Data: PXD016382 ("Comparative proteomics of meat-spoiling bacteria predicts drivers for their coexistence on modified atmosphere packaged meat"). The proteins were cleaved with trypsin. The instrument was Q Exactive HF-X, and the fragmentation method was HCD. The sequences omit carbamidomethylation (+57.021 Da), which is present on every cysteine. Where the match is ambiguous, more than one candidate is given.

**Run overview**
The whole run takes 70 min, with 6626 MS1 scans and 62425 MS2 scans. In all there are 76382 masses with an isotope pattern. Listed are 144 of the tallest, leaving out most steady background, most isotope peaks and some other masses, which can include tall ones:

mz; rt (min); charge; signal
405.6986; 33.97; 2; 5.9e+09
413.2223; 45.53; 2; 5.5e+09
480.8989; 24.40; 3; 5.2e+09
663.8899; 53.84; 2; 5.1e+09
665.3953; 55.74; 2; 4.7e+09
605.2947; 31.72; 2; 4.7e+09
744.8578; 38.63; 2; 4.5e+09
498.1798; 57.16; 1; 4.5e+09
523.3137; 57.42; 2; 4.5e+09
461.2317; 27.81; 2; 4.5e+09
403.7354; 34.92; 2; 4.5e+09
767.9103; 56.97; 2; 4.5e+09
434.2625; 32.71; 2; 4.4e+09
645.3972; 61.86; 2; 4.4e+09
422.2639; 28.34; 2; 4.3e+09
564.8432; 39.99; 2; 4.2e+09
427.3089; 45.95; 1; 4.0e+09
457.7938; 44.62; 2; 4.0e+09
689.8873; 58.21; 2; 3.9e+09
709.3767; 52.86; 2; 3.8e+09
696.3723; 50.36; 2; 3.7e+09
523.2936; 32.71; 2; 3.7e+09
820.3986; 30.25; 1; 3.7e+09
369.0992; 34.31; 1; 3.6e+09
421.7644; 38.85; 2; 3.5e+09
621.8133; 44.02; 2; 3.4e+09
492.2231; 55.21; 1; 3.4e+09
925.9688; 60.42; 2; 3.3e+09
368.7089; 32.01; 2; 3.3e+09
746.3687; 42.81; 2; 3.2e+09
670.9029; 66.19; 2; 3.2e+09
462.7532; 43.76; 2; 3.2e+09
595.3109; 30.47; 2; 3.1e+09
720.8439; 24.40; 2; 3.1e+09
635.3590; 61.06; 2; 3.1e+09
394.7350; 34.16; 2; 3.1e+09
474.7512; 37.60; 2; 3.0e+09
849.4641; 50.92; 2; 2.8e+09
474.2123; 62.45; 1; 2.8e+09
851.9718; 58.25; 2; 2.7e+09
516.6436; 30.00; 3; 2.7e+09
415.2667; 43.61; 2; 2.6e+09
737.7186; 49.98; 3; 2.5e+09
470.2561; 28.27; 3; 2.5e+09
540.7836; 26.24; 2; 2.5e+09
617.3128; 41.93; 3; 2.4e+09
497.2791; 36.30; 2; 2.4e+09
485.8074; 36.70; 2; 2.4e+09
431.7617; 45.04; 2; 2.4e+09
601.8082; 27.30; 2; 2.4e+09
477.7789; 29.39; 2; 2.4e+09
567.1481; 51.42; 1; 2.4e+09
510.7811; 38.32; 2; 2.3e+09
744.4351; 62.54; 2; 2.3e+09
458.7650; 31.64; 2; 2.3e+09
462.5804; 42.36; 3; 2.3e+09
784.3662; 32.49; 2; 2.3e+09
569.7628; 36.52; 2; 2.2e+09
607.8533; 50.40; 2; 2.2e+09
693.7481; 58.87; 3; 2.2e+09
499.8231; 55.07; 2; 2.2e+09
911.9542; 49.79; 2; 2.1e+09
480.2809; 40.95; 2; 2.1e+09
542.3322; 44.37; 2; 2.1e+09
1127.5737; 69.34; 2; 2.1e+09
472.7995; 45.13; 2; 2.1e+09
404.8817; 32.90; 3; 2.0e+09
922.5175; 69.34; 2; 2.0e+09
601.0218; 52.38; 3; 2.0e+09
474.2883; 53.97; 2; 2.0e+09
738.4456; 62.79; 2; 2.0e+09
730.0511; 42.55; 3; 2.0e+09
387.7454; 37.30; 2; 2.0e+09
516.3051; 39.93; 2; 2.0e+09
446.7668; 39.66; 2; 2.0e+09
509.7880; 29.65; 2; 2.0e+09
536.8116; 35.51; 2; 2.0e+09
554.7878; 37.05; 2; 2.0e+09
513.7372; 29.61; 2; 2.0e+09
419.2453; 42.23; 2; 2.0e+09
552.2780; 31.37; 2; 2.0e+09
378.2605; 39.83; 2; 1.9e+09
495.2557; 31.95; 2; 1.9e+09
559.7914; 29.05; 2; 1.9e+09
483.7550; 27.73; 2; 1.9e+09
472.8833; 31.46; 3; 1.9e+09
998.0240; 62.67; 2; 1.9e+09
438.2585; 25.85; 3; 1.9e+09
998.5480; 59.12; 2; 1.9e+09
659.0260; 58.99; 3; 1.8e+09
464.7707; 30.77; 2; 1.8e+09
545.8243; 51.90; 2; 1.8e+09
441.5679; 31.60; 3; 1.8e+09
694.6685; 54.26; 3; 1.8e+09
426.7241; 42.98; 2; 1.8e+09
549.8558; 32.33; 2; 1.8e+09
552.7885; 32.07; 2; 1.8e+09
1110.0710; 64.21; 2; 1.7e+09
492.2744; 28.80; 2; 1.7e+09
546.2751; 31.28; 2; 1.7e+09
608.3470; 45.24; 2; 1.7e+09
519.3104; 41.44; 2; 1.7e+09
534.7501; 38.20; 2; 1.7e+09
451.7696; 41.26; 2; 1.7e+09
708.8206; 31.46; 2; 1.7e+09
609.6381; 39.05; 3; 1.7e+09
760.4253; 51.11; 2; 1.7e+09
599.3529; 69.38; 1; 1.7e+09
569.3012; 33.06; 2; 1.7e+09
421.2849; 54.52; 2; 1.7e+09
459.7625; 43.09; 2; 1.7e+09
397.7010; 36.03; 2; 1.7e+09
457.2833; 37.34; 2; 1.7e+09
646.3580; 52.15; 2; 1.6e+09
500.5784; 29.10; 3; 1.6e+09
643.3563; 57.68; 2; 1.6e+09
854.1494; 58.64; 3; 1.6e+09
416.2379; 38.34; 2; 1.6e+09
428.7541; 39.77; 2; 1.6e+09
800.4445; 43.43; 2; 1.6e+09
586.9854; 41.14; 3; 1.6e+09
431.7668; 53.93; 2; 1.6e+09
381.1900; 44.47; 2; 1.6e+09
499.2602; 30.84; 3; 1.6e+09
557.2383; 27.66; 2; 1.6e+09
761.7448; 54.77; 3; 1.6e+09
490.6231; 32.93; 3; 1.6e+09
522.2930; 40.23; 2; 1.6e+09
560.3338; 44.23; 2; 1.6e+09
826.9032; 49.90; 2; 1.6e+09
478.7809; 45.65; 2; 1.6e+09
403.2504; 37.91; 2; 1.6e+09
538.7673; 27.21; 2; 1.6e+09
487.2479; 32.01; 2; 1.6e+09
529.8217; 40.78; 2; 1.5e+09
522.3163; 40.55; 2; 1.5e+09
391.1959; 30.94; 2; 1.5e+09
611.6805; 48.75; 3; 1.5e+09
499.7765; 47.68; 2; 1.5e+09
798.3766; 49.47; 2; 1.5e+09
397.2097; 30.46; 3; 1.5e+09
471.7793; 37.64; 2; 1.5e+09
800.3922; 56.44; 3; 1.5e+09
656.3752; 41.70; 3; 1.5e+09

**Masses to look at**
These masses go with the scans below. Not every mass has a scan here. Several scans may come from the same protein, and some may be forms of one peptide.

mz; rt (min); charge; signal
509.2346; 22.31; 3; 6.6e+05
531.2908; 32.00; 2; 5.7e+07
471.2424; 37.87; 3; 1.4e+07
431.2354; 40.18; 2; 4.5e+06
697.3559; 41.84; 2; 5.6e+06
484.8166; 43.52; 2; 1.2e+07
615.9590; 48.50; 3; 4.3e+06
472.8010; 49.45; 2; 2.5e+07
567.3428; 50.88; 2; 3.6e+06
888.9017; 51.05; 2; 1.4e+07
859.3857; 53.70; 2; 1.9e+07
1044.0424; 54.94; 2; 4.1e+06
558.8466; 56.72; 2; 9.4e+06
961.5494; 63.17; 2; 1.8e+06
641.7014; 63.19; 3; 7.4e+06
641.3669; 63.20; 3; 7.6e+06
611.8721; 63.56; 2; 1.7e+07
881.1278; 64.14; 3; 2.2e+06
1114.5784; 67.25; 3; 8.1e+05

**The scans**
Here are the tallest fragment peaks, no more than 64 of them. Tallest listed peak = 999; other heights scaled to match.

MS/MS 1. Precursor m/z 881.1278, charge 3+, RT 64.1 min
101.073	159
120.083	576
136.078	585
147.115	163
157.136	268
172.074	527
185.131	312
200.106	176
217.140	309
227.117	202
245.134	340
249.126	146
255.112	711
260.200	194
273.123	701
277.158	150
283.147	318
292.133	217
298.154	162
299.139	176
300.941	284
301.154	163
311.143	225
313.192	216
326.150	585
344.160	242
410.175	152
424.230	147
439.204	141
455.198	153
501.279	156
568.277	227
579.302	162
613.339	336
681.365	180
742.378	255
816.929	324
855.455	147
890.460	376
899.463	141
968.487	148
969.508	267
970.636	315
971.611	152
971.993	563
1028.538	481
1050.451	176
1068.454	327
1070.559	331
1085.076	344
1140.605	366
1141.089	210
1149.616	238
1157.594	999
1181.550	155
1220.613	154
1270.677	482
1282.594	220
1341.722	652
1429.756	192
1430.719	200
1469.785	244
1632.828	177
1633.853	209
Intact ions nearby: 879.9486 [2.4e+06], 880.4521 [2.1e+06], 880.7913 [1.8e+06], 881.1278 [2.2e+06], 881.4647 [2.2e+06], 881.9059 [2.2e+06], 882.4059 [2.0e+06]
Fragment annotation: Imm-Q (101.07); Imm-F (120.08); Imm-Y (136.08); y1 (147.12); int(AL-CO) (157.14); b2 (172.07); int(AL) (185.13); int(AQ) (200.11); b3-H2O (255.11); y2 (260.20); b3 (273.12); int(LY) (277.16); int(YF-CO) (283.15); int(YQ) (292.13); int(TAQ) (301.15); int(YF) (311.14); int(AQL) (313.19); b4-H2O (326.15); b4 (344.16); int(LYF) (424.23); int(FYQ) (439.20); b5-NH3 (455.20); b6-NH3 (568.28); y10²⁺ (579.30); y5 (613.34); b7-NH3 (681.37); y6 (742.38); y14²⁺ (816.93); y15²⁺ (890.46); y8 (969.51); y16²⁺ (971.99); y17²⁺ (1028.54); y9 (1070.56); y18²⁺ (1085.08); y19-NH3²⁺ (1140.61); y10 (1157.59); y11 (1270.68); y12 (1341.72); y13 (1469.79); y14 (1632.83)
Peptide call: GNTAQLLYFYQALSTNLESHELK with an M+1 precursor [95%]
Source protein: Crp/Fnr family transcriptional regulator (RAK27_03300, A0AAW9JQV1)

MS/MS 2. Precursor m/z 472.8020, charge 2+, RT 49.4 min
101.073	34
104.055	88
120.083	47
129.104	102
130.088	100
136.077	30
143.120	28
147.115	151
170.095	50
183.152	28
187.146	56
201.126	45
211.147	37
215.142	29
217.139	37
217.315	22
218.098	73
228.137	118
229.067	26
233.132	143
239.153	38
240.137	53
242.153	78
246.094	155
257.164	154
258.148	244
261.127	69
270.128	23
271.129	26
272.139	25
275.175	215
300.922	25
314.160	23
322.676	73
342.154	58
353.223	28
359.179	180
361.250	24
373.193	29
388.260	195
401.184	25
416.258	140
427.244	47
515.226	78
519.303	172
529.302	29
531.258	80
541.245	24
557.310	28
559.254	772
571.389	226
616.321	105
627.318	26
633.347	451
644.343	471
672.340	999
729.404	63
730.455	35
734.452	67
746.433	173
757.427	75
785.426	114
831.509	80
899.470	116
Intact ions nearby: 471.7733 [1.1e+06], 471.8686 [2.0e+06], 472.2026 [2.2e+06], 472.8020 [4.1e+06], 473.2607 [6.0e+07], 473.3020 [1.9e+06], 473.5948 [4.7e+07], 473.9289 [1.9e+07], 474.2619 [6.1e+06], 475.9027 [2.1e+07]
Fragment annotation: y1-H2O (129.10); y1-NH3 (130.09); Imm-Y (136.08); y1 (147.12); a2 (183.15); b2 (211.15); y3 (361.25); y7²⁺ (416.26); y5 (571.39); y6 (734.45); y7 (831.51)
Peptide call: IPYPITLK [80%]
Source protein: Crp/Fnr family transcriptional regulator (RAK27_03300, A0AAW9JQV1), if the peptide is right
Another precursor seems to contribute: DRETGLLNMIQK/3 at m/z 473.26, with b2 (272.14); y2 (275.18); y3 (388.26); b3 (401.18); y4 (519.30); b5 (559.25); y5 (633.35); b6 (672.34); y6 (746.43); b7 (785.43); b8 (899.47)

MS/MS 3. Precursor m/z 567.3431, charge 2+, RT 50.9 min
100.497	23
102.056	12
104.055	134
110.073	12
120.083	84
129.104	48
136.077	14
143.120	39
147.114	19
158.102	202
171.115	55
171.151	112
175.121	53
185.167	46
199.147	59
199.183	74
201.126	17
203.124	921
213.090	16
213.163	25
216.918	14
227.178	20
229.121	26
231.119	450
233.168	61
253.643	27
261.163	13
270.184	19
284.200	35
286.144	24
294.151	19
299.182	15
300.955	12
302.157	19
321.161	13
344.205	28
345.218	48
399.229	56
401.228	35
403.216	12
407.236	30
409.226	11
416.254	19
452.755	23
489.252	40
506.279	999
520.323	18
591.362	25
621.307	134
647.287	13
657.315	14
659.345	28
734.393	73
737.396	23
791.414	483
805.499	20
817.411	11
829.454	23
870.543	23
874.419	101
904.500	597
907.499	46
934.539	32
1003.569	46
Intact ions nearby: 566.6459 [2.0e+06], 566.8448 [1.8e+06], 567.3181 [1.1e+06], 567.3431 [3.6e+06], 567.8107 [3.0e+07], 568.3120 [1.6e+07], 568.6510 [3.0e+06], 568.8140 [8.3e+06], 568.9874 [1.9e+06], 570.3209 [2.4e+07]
Fragment annotation: Imm-E (102.06); Imm-M (104.06); y1-H2O (129.10); y1 (147.11); a2 (171.15); b2 (199.15); y2 (294.15); y3 (407.24); y4 (520.32); y5 (591.36); y7 (805.50); y8-CH4SO (870.54); y8 (934.54)
Peptide call: VVETLAILM(ox)K with an M+1 precursor [80%]
Source protein: Crp/Fnr family transcriptional regulator (RAK27_03300, A0AAW9JQV1), if the peptide is right

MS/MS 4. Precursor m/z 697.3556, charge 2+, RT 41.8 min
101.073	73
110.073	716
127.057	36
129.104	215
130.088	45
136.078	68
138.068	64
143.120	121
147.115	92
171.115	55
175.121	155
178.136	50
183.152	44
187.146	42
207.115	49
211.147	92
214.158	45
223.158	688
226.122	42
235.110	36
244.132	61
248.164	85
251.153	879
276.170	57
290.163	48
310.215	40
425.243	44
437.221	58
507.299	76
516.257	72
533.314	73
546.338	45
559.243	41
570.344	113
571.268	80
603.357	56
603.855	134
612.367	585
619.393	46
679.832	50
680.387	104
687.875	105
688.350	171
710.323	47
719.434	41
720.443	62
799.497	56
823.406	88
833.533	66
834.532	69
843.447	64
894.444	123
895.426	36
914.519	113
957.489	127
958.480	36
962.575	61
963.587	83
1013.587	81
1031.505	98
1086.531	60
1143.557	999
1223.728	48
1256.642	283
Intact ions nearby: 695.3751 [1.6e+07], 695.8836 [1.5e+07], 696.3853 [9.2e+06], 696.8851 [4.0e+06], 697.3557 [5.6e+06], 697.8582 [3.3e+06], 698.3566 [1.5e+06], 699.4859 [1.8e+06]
Fragment annotation: Imm-H (110.07); Imm-Y (136.08); int(LG-CO) (143.12); int(LG) (171.12); y1 (175.12); int(FS-CO) (207.12); a2 (223.16); int(FS) (235.11); b2 (251.15); b3-H2O (290.16); b4 (437.22); y5 (533.31); y6 (680.39); parent-H2O²⁺ (688.35); y7 (843.45); y8 (957.49); y9 (1086.53); y10 (1143.56); y11 (1256.64)
Peptide call: HLGENYFSGTIR [99%]
Source protein: Crp/Fnr family transcriptional regulator (RAK27_03300, A0AAW9JQV1)

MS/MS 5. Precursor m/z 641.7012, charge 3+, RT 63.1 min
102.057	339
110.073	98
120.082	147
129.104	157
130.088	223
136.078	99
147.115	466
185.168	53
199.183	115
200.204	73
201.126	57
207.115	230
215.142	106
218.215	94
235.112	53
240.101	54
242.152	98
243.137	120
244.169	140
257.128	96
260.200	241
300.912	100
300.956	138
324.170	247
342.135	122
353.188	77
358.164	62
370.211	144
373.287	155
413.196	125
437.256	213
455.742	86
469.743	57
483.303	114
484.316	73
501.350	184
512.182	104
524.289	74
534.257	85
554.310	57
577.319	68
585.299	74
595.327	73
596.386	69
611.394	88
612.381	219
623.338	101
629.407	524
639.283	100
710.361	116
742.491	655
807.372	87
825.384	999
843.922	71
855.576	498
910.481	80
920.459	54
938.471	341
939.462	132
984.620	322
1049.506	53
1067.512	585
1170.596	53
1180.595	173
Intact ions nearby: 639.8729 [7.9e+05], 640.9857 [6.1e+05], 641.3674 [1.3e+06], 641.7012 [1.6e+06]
Fragment annotation: Imm-E (102.06); Imm-H (110.07); y1-H2O (129.10); y1-NH3 (130.09); y1 (147.12); int(LS) (201.13); int(IE-CO) (215.14); int(IQ) (242.15); int(IE) (243.14); int(QQ) (257.13); y2 (260.20); b3 (324.17); int(DIE) (358.16); int(IQQ) (370.21); y3 (373.29); b8²⁺ (413.20); b4 (437.26); b9²⁺ (469.74); y4-NH3 (484.32); y4 (501.35); b5 (524.29); b10²⁺ (534.26); b6-H2O (577.32); b6 (595.33); y5-NH3 (612.38); y5 (629.41); b7 (710.36); y6 (742.49); b8-H2O (807.37); b8 (825.38); y7 (855.58); b9-H2O (920.46); b9 (938.47); y8 (984.62); b10-H2O (1049.51); b10 (1067.51); b11 (1180.60)
Peptide call: SVHLSADDIELIQQLLK with an M+1 precursor [99%]
Source protein: PTS sugar transporter subunit IIB (RAK27_00270, A0AAW9JP29)

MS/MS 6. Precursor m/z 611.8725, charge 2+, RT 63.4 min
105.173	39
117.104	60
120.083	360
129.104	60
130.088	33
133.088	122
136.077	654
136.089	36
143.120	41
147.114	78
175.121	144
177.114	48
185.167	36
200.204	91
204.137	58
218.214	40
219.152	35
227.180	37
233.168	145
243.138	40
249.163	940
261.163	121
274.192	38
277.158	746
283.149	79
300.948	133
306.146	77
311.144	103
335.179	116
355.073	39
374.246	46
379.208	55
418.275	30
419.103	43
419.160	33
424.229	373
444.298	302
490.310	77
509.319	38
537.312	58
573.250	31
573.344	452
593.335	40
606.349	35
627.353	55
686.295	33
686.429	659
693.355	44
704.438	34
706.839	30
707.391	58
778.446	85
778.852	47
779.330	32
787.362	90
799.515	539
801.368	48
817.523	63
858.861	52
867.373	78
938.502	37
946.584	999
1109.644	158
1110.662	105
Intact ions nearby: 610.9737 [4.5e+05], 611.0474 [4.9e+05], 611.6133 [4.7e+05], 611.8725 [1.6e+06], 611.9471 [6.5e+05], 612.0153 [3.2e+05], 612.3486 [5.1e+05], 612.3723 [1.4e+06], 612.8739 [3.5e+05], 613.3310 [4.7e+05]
Fragment annotation: Imm-F (120.08); Imm-Y (136.08); y1 (175.12); int(LI) (227.18); int(FL-CO) (233.17); int(IE) (243.14); a2 (249.16); int(FL) (261.16); y2 (274.19); b2 (277.16); int(YF-CO) (283.15); int(YF) (311.14); int(FLI) (374.25); b3 (424.23); y4 (444.30); a4 (509.32); b4 (537.31); y5 (573.34); y6 (686.43); y7 (799.52); y8 (946.58); y9 (1109.64)
Peptide call: IYFLIEGLVR [99%]
Source protein: Crp/Fnr family transcriptional regulator (RAK27_03300, A0AAW9JQV1)

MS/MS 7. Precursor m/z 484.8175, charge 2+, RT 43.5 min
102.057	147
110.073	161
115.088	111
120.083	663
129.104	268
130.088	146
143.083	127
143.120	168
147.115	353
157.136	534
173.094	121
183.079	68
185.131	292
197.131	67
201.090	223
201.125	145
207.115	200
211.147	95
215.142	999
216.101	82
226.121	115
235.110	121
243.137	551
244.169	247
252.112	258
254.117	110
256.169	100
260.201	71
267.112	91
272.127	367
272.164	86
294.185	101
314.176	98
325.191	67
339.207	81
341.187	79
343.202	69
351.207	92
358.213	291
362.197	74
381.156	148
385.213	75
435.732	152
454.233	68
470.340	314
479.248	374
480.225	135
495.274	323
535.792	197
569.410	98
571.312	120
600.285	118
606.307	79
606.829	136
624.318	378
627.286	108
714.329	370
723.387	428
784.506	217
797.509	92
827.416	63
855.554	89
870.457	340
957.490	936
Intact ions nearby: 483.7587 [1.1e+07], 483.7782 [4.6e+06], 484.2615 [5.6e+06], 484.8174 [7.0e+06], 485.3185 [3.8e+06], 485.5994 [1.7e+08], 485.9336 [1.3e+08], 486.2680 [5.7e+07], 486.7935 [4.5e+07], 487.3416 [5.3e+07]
Fragment annotation: y1-H2O (129.10); y1-NH3 (130.09); y1 (147.12); a2 (157.14); b2 (185.13); a3 (244.17); y2 (260.20); b3 (272.16); y4 (470.34); y5 (569.41); y7 (784.51)
Peptide call: LASQVPLIK [99%]
Source protein: PTS sugar transporter subunit IIB (RAK27_00270, A0AAW9JP29)
Another precursor seems to contribute: IEAAISFVEHNPK/3 at m/z 485.60, with b2 (243.14); b3 (314.18); y3 (358.21); b4 (385.21); y4 (495.27); y5 (624.32); y6 (723.39); y7 (870.46); y8 (957.49)

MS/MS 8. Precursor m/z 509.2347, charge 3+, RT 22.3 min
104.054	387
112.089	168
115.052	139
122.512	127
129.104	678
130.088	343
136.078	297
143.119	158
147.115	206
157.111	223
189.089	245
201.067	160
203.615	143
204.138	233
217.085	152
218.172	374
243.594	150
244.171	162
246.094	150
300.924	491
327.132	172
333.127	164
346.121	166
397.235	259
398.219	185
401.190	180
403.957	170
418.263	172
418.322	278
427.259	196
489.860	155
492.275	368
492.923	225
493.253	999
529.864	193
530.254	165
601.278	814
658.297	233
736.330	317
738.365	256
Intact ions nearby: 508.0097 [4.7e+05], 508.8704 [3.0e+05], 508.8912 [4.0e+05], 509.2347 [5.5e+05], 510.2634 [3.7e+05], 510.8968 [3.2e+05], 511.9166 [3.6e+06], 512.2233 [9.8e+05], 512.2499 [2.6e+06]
Fragment annotation: none made
Peptide call: none found

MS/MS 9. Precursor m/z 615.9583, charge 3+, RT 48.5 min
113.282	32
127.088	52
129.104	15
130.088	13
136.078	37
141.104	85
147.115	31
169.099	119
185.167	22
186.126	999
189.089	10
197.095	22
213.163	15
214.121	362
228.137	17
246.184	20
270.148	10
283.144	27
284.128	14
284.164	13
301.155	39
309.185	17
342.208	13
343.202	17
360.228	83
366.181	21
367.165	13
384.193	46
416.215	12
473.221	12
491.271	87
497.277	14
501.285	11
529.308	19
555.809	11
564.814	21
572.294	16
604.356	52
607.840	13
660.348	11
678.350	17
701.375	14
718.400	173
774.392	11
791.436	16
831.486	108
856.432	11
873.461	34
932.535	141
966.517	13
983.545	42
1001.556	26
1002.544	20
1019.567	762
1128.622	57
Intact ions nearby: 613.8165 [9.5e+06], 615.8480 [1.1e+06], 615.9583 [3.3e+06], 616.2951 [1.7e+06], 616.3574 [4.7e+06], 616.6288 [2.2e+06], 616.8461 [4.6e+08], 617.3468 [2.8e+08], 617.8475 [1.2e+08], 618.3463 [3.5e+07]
Fragment annotation: y1-NH3 (130.09); Imm-Y (136.08); y1 (147.12)
Peptide call: YDSSGTFCYLDYVKK [60%]
Source protein: Crp/Fnr family transcriptional regulator (RAK27_03300, A0AAW9JQV1), if the peptide is right

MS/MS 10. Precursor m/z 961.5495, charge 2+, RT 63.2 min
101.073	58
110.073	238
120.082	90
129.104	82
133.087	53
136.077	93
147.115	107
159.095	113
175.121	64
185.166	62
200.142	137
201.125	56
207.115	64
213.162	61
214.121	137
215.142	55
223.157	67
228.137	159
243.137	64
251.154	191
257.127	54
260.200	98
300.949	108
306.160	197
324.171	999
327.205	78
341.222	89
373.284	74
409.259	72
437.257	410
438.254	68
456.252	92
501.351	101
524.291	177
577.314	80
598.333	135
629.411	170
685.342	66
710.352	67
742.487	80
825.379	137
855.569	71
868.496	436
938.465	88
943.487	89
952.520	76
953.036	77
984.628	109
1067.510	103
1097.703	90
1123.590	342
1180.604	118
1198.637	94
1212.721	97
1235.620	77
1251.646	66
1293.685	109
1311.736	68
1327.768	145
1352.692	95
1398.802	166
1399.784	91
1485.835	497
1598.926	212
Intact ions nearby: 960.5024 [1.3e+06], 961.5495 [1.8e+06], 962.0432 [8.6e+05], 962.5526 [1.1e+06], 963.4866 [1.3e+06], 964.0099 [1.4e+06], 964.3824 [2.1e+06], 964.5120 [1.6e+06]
Fragment annotation: Imm-Q (101.07); Imm-H (110.07); y1-H2O (129.10); y1 (147.12); int(LS) (201.13); int(IE-CO) (215.14); int(HL-CO) (223.16); int(IE) (243.14); int(HL) (251.15); int(QQ) (257.13); y2 (260.20); b3-H2O (306.16); b3 (324.17); y3 (373.28); a4 (409.26); b4 (437.26); y4 (501.35); b5 (524.29); b6-H2O (577.31); y5 (629.41); b7 (710.35); y6 (742.49); b8 (825.38); y7 (855.57); y15²⁺ (868.50); b9 (938.47); parent-H2O²⁺ (952.52); parent-NH3²⁺ (953.04); y8 (984.63); b10 (1067.51); y9 (1097.70); b11 (1180.60); y10 (1212.72); b12 (1293.69); y11 (1327.77); y12 (1398.80); y13 (1485.84); y14 (1598.93)
Peptide call: SVHLSADDIELIQQLLK [99%]
Source protein: PTS sugar transporter subunit IIB (RAK27_00270, A0AAW9JP29)

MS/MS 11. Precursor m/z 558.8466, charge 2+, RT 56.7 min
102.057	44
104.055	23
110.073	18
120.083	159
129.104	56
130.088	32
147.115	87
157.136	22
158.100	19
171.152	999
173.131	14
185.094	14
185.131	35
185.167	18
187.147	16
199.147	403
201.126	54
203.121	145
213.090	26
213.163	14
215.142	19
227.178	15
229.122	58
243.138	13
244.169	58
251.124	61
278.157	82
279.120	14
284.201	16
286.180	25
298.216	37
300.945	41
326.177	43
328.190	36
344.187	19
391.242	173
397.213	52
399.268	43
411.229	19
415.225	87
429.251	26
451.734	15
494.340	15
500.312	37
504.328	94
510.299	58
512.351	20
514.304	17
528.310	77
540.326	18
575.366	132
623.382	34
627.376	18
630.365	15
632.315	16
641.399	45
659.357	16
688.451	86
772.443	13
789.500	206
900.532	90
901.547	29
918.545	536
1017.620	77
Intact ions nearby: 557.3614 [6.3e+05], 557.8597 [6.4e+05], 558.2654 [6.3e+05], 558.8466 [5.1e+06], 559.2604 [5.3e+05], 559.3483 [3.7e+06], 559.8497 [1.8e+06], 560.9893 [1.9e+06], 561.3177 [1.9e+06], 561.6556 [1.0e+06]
Fragment annotation: Imm-E (102.06); Imm-M (104.06); y1-H2O (129.10); y1-NH3 (130.09); y1 (147.12); int(LA-CO) (157.14); a2 (171.15); int(LA) (185.13); int(TL-CO) (187.15); b2 (199.15); int(VE-CO) (201.13); int(TL) (215.14); int(IL) (227.18); int(VE) (229.12); y2 (278.16); int(TLA) (286.18); int(LAI) (298.22); int(ETL-H2O) (326.18); b3 (328.19); int(ETL) (344.19); y3 (391.24); int(TLAI) (399.27); b4-H2O (411.23); int(ETLA) (415.23); y4 (504.33); y5 (575.37); y6 (688.45); y7 (789.50); y8-H2O (900.53); y8 (918.55); y9 (1017.62)
Peptide call: VVETLAILMK [99%]
Source protein: Crp/Fnr family transcriptional regulator (RAK27_03300, A0AAW9JQV1)

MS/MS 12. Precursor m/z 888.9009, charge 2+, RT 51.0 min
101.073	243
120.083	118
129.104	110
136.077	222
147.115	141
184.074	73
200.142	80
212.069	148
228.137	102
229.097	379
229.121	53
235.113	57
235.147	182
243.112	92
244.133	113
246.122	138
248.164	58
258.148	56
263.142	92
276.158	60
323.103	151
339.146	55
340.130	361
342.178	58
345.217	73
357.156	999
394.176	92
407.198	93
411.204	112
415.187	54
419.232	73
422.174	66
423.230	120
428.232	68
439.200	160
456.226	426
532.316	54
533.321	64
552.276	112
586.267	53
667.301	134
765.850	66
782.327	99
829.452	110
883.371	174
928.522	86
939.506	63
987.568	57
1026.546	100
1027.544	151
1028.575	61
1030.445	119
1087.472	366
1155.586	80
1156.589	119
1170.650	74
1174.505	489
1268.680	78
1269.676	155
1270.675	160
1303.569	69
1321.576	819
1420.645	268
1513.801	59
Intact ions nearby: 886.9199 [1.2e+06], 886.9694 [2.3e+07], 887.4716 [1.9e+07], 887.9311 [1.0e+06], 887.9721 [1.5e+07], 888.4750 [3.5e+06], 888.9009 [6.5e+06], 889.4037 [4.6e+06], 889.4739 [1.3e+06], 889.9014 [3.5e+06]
Fragment annotation: Imm-Q (101.07); Imm-F (120.08); y1-H2O (129.10); y1 (147.12); int(QV-CO) (200.14); b2-NH3 (212.07); int(QV) (228.14); b2 (229.10); int(NQ) (243.11); y2-H2O (258.15); y2 (276.16); b3-H2O (339.15); b3-NH3 (340.13); b3 (357.16); y3 (423.23); a4 (428.23); b4-NH3 (439.20); b4 (456.23); y4 (552.28); b5-NH3 (586.27); y5 (667.30); y13-H2O²⁺ (765.85); y6 (782.33); y7 (883.37); y8 (1030.45); y9 (1087.47); y10 (1174.51); y11-H2O (1303.57); y11 (1321.58); y12 (1420.65)
Peptide call: NNQVFSGFTDDEFEK [99%]
Source protein: Crp/Fnr family transcriptional regulator (RAK27_03300, A0AAW9JQV1)

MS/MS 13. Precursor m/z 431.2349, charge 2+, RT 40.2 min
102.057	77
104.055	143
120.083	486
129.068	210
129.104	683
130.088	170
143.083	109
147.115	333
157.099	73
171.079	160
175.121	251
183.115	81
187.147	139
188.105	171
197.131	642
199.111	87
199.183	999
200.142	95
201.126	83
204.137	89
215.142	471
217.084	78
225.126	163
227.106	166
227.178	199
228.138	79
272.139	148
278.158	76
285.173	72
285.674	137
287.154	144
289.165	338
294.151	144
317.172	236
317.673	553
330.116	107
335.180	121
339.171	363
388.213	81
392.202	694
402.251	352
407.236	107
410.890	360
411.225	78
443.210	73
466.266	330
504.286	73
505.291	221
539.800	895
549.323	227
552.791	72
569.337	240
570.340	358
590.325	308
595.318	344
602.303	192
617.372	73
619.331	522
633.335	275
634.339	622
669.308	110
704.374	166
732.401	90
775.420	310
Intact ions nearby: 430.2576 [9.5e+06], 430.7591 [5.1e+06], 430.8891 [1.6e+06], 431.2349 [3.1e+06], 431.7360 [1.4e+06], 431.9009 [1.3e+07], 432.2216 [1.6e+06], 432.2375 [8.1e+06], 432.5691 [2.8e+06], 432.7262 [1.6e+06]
Fragment annotation: a1 (102.06); Imm-M (104.06); y1-H2O (129.10); y1-NH3 (130.09); y1 (147.12); a2 (215.14); b2-H2O (225.13); int(LGG) (228.14); y2 (278.16); y3 (335.18); b3-H2O (339.17); y4 (392.20); y5 (505.29); y6-NH3 (602.30); y6 (619.33)
Peptide call: EINLGGMK [99%]
Source protein: PTS sugar transporter subunit IIB (RAK27_00270, A0AAW9JP29)

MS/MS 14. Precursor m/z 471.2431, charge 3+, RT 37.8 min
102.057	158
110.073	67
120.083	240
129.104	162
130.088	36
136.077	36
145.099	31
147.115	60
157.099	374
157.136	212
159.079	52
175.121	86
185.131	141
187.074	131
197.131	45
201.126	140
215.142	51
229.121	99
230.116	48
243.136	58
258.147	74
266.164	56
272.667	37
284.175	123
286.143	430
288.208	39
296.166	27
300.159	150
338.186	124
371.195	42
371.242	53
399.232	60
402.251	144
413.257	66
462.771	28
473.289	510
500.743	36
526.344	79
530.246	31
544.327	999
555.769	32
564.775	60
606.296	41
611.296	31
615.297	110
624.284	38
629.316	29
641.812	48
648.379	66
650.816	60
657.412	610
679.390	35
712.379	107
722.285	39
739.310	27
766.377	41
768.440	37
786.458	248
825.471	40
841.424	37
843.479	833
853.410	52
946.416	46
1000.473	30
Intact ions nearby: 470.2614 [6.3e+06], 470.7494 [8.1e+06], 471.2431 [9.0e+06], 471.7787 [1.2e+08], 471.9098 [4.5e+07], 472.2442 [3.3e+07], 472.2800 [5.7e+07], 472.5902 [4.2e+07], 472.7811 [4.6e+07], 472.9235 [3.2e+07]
Fragment annotation: Imm-F (120.08); Imm-Y (136.08); y1 (175.12); y2 (338.19); b4 (413.26); b5 (526.34); y5 (624.28); y6-NH3 (722.29); y6 (739.31)
Peptide call: KGQVLFDNGDYR [90%]
Source protein: Crp/Fnr family transcriptional regulator (RAK27_03300, A0AAW9JQV1)
Another precursor seems to contribute: VGELAANIR/2 at m/z 471.78, with b2 (157.10); b3 (286.14); y2 (288.21); b4 (399.23); y3 (402.25); y4 (473.29); y5 (544.33); y6 (657.41); b8 (768.44); y7 (786.46); y8 (843.48)

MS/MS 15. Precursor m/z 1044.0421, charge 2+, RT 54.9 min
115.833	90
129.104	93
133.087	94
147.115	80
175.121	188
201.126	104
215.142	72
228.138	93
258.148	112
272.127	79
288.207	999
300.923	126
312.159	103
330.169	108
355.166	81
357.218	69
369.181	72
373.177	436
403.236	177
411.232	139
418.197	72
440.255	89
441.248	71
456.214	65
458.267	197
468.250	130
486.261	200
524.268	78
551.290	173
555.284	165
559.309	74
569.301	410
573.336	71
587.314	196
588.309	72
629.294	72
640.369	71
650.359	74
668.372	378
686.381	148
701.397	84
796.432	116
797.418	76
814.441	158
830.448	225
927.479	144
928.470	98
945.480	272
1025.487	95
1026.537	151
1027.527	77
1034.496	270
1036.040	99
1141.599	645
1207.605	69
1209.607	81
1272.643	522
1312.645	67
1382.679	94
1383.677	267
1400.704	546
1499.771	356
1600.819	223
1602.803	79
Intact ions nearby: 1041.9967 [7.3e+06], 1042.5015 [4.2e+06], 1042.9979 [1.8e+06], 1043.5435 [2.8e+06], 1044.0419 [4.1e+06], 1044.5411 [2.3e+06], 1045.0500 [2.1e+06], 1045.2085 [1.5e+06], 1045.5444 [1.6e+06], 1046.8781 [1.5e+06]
Fragment annotation: y1 (175.12); int(TV) (201.13); int(LT) (215.14); int(VQ) (228.14); b3 (258.15); int(GVD) (272.13); y2 (288.21); int(VPD) (312.16); int(DLT) (330.17); b4-H2O (355.17); b4 (373.18); y3 (403.24); a5 (458.27); b5-H2O (468.25); b5 (486.26); b6-H2O (569.30); b6 (587.31); b7-H2O (668.37); b7 (686.38); y6 (701.40); b8-H2O (796.43); b8-NH3 (797.42); b8 (814.44); y7 (830.45); b9-H2O (927.48); b9 (945.48); b10-H2O (1026.54); b10-NH3 (1027.53); b11 (1141.60); y11 (1272.64); y12-H2O (1382.68); y12-NH3 (1383.68); y12 (1400.70); y13 (1499.77); y14 (1600.82)
Peptide call: TGVDLTVQMVPDEQAVDIR with an M+1 precursor [99%]
Source protein: PTS sugar transporter subunit IIB (RAK27_00270, A0AAW9JP29)

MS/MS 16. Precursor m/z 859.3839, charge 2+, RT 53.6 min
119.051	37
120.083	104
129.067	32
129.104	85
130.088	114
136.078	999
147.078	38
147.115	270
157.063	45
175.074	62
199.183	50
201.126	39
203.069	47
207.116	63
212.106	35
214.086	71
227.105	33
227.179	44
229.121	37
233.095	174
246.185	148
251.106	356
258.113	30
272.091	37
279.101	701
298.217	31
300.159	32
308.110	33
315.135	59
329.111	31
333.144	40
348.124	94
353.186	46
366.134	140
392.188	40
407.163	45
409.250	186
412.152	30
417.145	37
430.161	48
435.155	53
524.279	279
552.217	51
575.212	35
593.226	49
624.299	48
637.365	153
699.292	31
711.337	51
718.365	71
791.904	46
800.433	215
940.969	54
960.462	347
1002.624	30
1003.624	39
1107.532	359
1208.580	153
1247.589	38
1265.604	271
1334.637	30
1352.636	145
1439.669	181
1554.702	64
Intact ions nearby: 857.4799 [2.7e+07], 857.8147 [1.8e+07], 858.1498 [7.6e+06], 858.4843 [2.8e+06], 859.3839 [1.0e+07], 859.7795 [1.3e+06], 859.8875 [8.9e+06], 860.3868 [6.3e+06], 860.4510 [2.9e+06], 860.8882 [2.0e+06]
Fragment annotation: Imm-F (120.08); y1-H2O (129.10); y1-NH3 (130.09); Imm-Y (136.08); int(SS-CO) (147.08); y1 (147.12); int(SS-H2O) (157.06); int(SS) (175.07); int(LD-CO) (201.13); int(DS) (203.07); int(LD) (229.12); y2 (246.19); a2 (251.11); b2 (279.10); int(FC) (308.11); int(SSGT) (333.14); b3-H2O (348.12); b3 (366.13); int(YLD) (392.19); y3 (409.25); b4-H2O (435.16); y4 (524.28); int(CYLD) (552.22); b6-H2O (593.23); y10-H2O²⁺ (624.30); y5 (637.37); y12-H2O²⁺ (711.34); y6 (800.43); y7 (960.46); y8 (1107.53); y9 (1208.58); y10-H2O (1247.59); y10 (1265.60); y11-H2O (1334.64); y11 (1352.64); y12 (1439.67); y13 (1554.70)
Peptide call: YDSSGTFCYLDYVK [99%]
Source protein: Crp/Fnr family transcriptional regulator (RAK27_03300, A0AAW9JQV1)

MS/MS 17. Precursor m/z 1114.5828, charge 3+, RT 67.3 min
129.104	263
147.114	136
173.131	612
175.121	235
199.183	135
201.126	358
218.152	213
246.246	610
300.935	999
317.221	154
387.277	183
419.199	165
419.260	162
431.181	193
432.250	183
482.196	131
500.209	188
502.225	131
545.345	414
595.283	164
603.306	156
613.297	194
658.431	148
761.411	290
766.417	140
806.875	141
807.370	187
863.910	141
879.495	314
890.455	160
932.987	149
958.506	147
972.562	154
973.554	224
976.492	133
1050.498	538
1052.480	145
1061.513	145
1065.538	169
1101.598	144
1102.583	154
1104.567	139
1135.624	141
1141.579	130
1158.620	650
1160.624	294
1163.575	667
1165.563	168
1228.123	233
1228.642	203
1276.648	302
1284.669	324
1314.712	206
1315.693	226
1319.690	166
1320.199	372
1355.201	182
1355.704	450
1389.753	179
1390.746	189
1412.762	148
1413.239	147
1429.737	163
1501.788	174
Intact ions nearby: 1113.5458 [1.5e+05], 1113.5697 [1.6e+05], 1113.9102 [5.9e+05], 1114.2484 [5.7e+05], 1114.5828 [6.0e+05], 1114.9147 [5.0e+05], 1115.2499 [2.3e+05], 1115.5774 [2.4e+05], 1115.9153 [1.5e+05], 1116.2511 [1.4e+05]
Fragment annotation: y1-H2O (129.10); y1 (147.11); a2 (173.13); b2 (201.13); y2 (218.15); y3 (317.22); b4 (431.18); y4 (432.25); b5-H2O (500.21); b6-H2O (613.30); y7 (761.41); y8 (890.46); b19²⁺ (976.49); y9 (1050.50); y10 (1163.58); y22²⁺ (1228.12); y11 (1276.65); y23²⁺ (1284.67); y24²⁺ (1320.20); y25²⁺ (1355.70); y12 (1389.75); y12 M+1 (1390.75)
Peptide call: SIDDSIAALN(deam)SGVTDKYSLLILCESIEDVAK with an M+1 precursor [90%]
Source protein: PTS sugar transporter subunit IIB (RAK27_00270, A0AAW9JP29)

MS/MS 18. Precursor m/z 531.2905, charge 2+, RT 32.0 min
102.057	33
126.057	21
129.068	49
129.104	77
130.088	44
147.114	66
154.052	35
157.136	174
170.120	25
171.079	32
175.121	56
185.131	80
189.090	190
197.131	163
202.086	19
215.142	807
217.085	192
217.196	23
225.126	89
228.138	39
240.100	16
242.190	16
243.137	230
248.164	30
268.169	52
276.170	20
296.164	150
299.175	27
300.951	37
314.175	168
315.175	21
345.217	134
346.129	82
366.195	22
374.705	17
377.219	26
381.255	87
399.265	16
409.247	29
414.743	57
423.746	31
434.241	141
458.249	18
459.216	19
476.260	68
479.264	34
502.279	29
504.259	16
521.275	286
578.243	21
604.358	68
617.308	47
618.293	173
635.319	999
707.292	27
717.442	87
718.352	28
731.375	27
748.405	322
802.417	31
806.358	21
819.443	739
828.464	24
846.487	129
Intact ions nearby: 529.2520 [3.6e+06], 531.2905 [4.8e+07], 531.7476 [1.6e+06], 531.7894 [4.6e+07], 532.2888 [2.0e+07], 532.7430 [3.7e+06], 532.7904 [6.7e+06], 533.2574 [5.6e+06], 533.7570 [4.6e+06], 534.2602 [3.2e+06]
Fragment annotation: a1 (102.06); int(IA-CO) (157.14); y1 (175.12); int(IA) (185.13); int(NS) (202.09); a2 (215.14); b2-H2O (225.13); int(IN) (228.14); b2 (243.14); y2 (276.17); b3-H2O (296.16); int(AIN) (299.18); b3 (314.18); y7-NH3²⁺ (366.20); y7²⁺ (374.71); y3 (377.22); b4-H2O (409.25); y4 (434.24); y9-NH3²⁺ (458.25); y5 (521.28); y6-H2O (617.31); y6-NH3 (618.29); y6 (635.32); y7-NH3 (731.38); y7 (748.41); y8-NH3 (802.42); y8 (819.44)
Peptide call: EIAINSGTTR [99%]
Source protein: Crp/Fnr family transcriptional regulator (RAK27_03300, A0AAW9JQV1)
Another precursor seems to contribute: SEELKMPTK/2 at m/z 531.79, with y1 (147.11); b2 (217.09); y2 (248.16); y3 (345.22); b3 (346.13); b4 (459.22); y4 (476.26); y5 (604.36); y6 (717.44); b6 (718.35); y7 (846.49)

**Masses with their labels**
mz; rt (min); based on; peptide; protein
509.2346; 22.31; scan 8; no label; -
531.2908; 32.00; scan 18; EIAINSGTTR; Crp/Fnr family transcriptional regulator (A0AAW9JQV1)
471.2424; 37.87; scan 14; KGQVLFDNGDYR; Crp/Fnr family transcriptional regulator (A0AAW9JQV1)
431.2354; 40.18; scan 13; EINLGGMK; PTS sugar transporter subunit IIB (A0AAW9JP29)
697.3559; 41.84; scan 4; HLGENYFSGTIR; Crp/Fnr family transcriptional regulator (A0AAW9JQV1)
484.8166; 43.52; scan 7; LASQVPLIK; PTS sugar transporter subunit IIB (A0AAW9JP29)
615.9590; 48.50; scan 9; YDSSGTFCYLDYVKK (uncertain); Crp/Fnr family transcriptional regulator (A0AAW9JQV1), if the peptide is right
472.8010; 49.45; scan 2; IPYPITLK (uncertain); Crp/Fnr family transcriptional regulator (A0AAW9JQV1), if the peptide is right
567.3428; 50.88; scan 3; VVETLAILM(ox)K with an M+1 precursor (uncertain); Crp/Fnr family transcriptional regulator (A0AAW9JQV1), if the peptide is right
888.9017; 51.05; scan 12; NNQVFSGFTDDEFEK; Crp/Fnr family transcriptional regulator (A0AAW9JQV1)
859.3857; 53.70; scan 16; YDSSGTFCYLDYVK; Crp/Fnr family transcriptional regulator (A0AAW9JQV1)
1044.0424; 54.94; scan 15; TGVDLTVQMVPDEQAVDIR with an M+1 precursor; PTS sugar transporter subunit IIB (A0AAW9JP29)
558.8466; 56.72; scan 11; VVETLAILMK; Crp/Fnr family transcriptional regulator (A0AAW9JQV1)
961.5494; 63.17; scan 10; SVHLSADDIELIQQLLK; PTS sugar transporter subunit IIB (A0AAW9JP29)
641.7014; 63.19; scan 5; SVHLSADDIELIQQLLK with an M+1 precursor; PTS sugar transporter subunit IIB (A0AAW9JP29)
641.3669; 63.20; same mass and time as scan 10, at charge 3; SVHLSADDIELIQQLLK; PTS sugar transporter subunit IIB (A0AAW9JP29)
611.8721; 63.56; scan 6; IYFLIEGLVR; Crp/Fnr family transcriptional regulator (A0AAW9JQV1)
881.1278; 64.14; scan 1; GNTAQLLYFYQALSTNLESHELK with an M+1 precursor; Crp/Fnr family transcriptional regulator (A0AAW9JQV1)
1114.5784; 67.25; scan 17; SIDDSIAALN(deam)SGVTDKYSLLILCESIEDVAK with an M+1 precursor; PTS sugar transporter subunit IIB (A0AAW9JP29)

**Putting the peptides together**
- Scans 1, 4, 6, 11, 12, 14, 16 and 18: 8 peptides of Crp/Fnr family transcriptional regulator (RAK27_03300, A0AAW9JQV1). These scans cover residues 16-30, 42-53, 56-65, 69-82, 124-146, 159-180 and 189-198 of its 236 residues. Scans 2, 3 and 9 may belong here too.
- Scans 5, 7, 10, 13, 15 and 17: 5 peptides of PTS sugar transporter subunit IIB (RAK27_00270, A0AAW9JP29). These scans cover residues 61-108 and 119-154 of its 157 residues.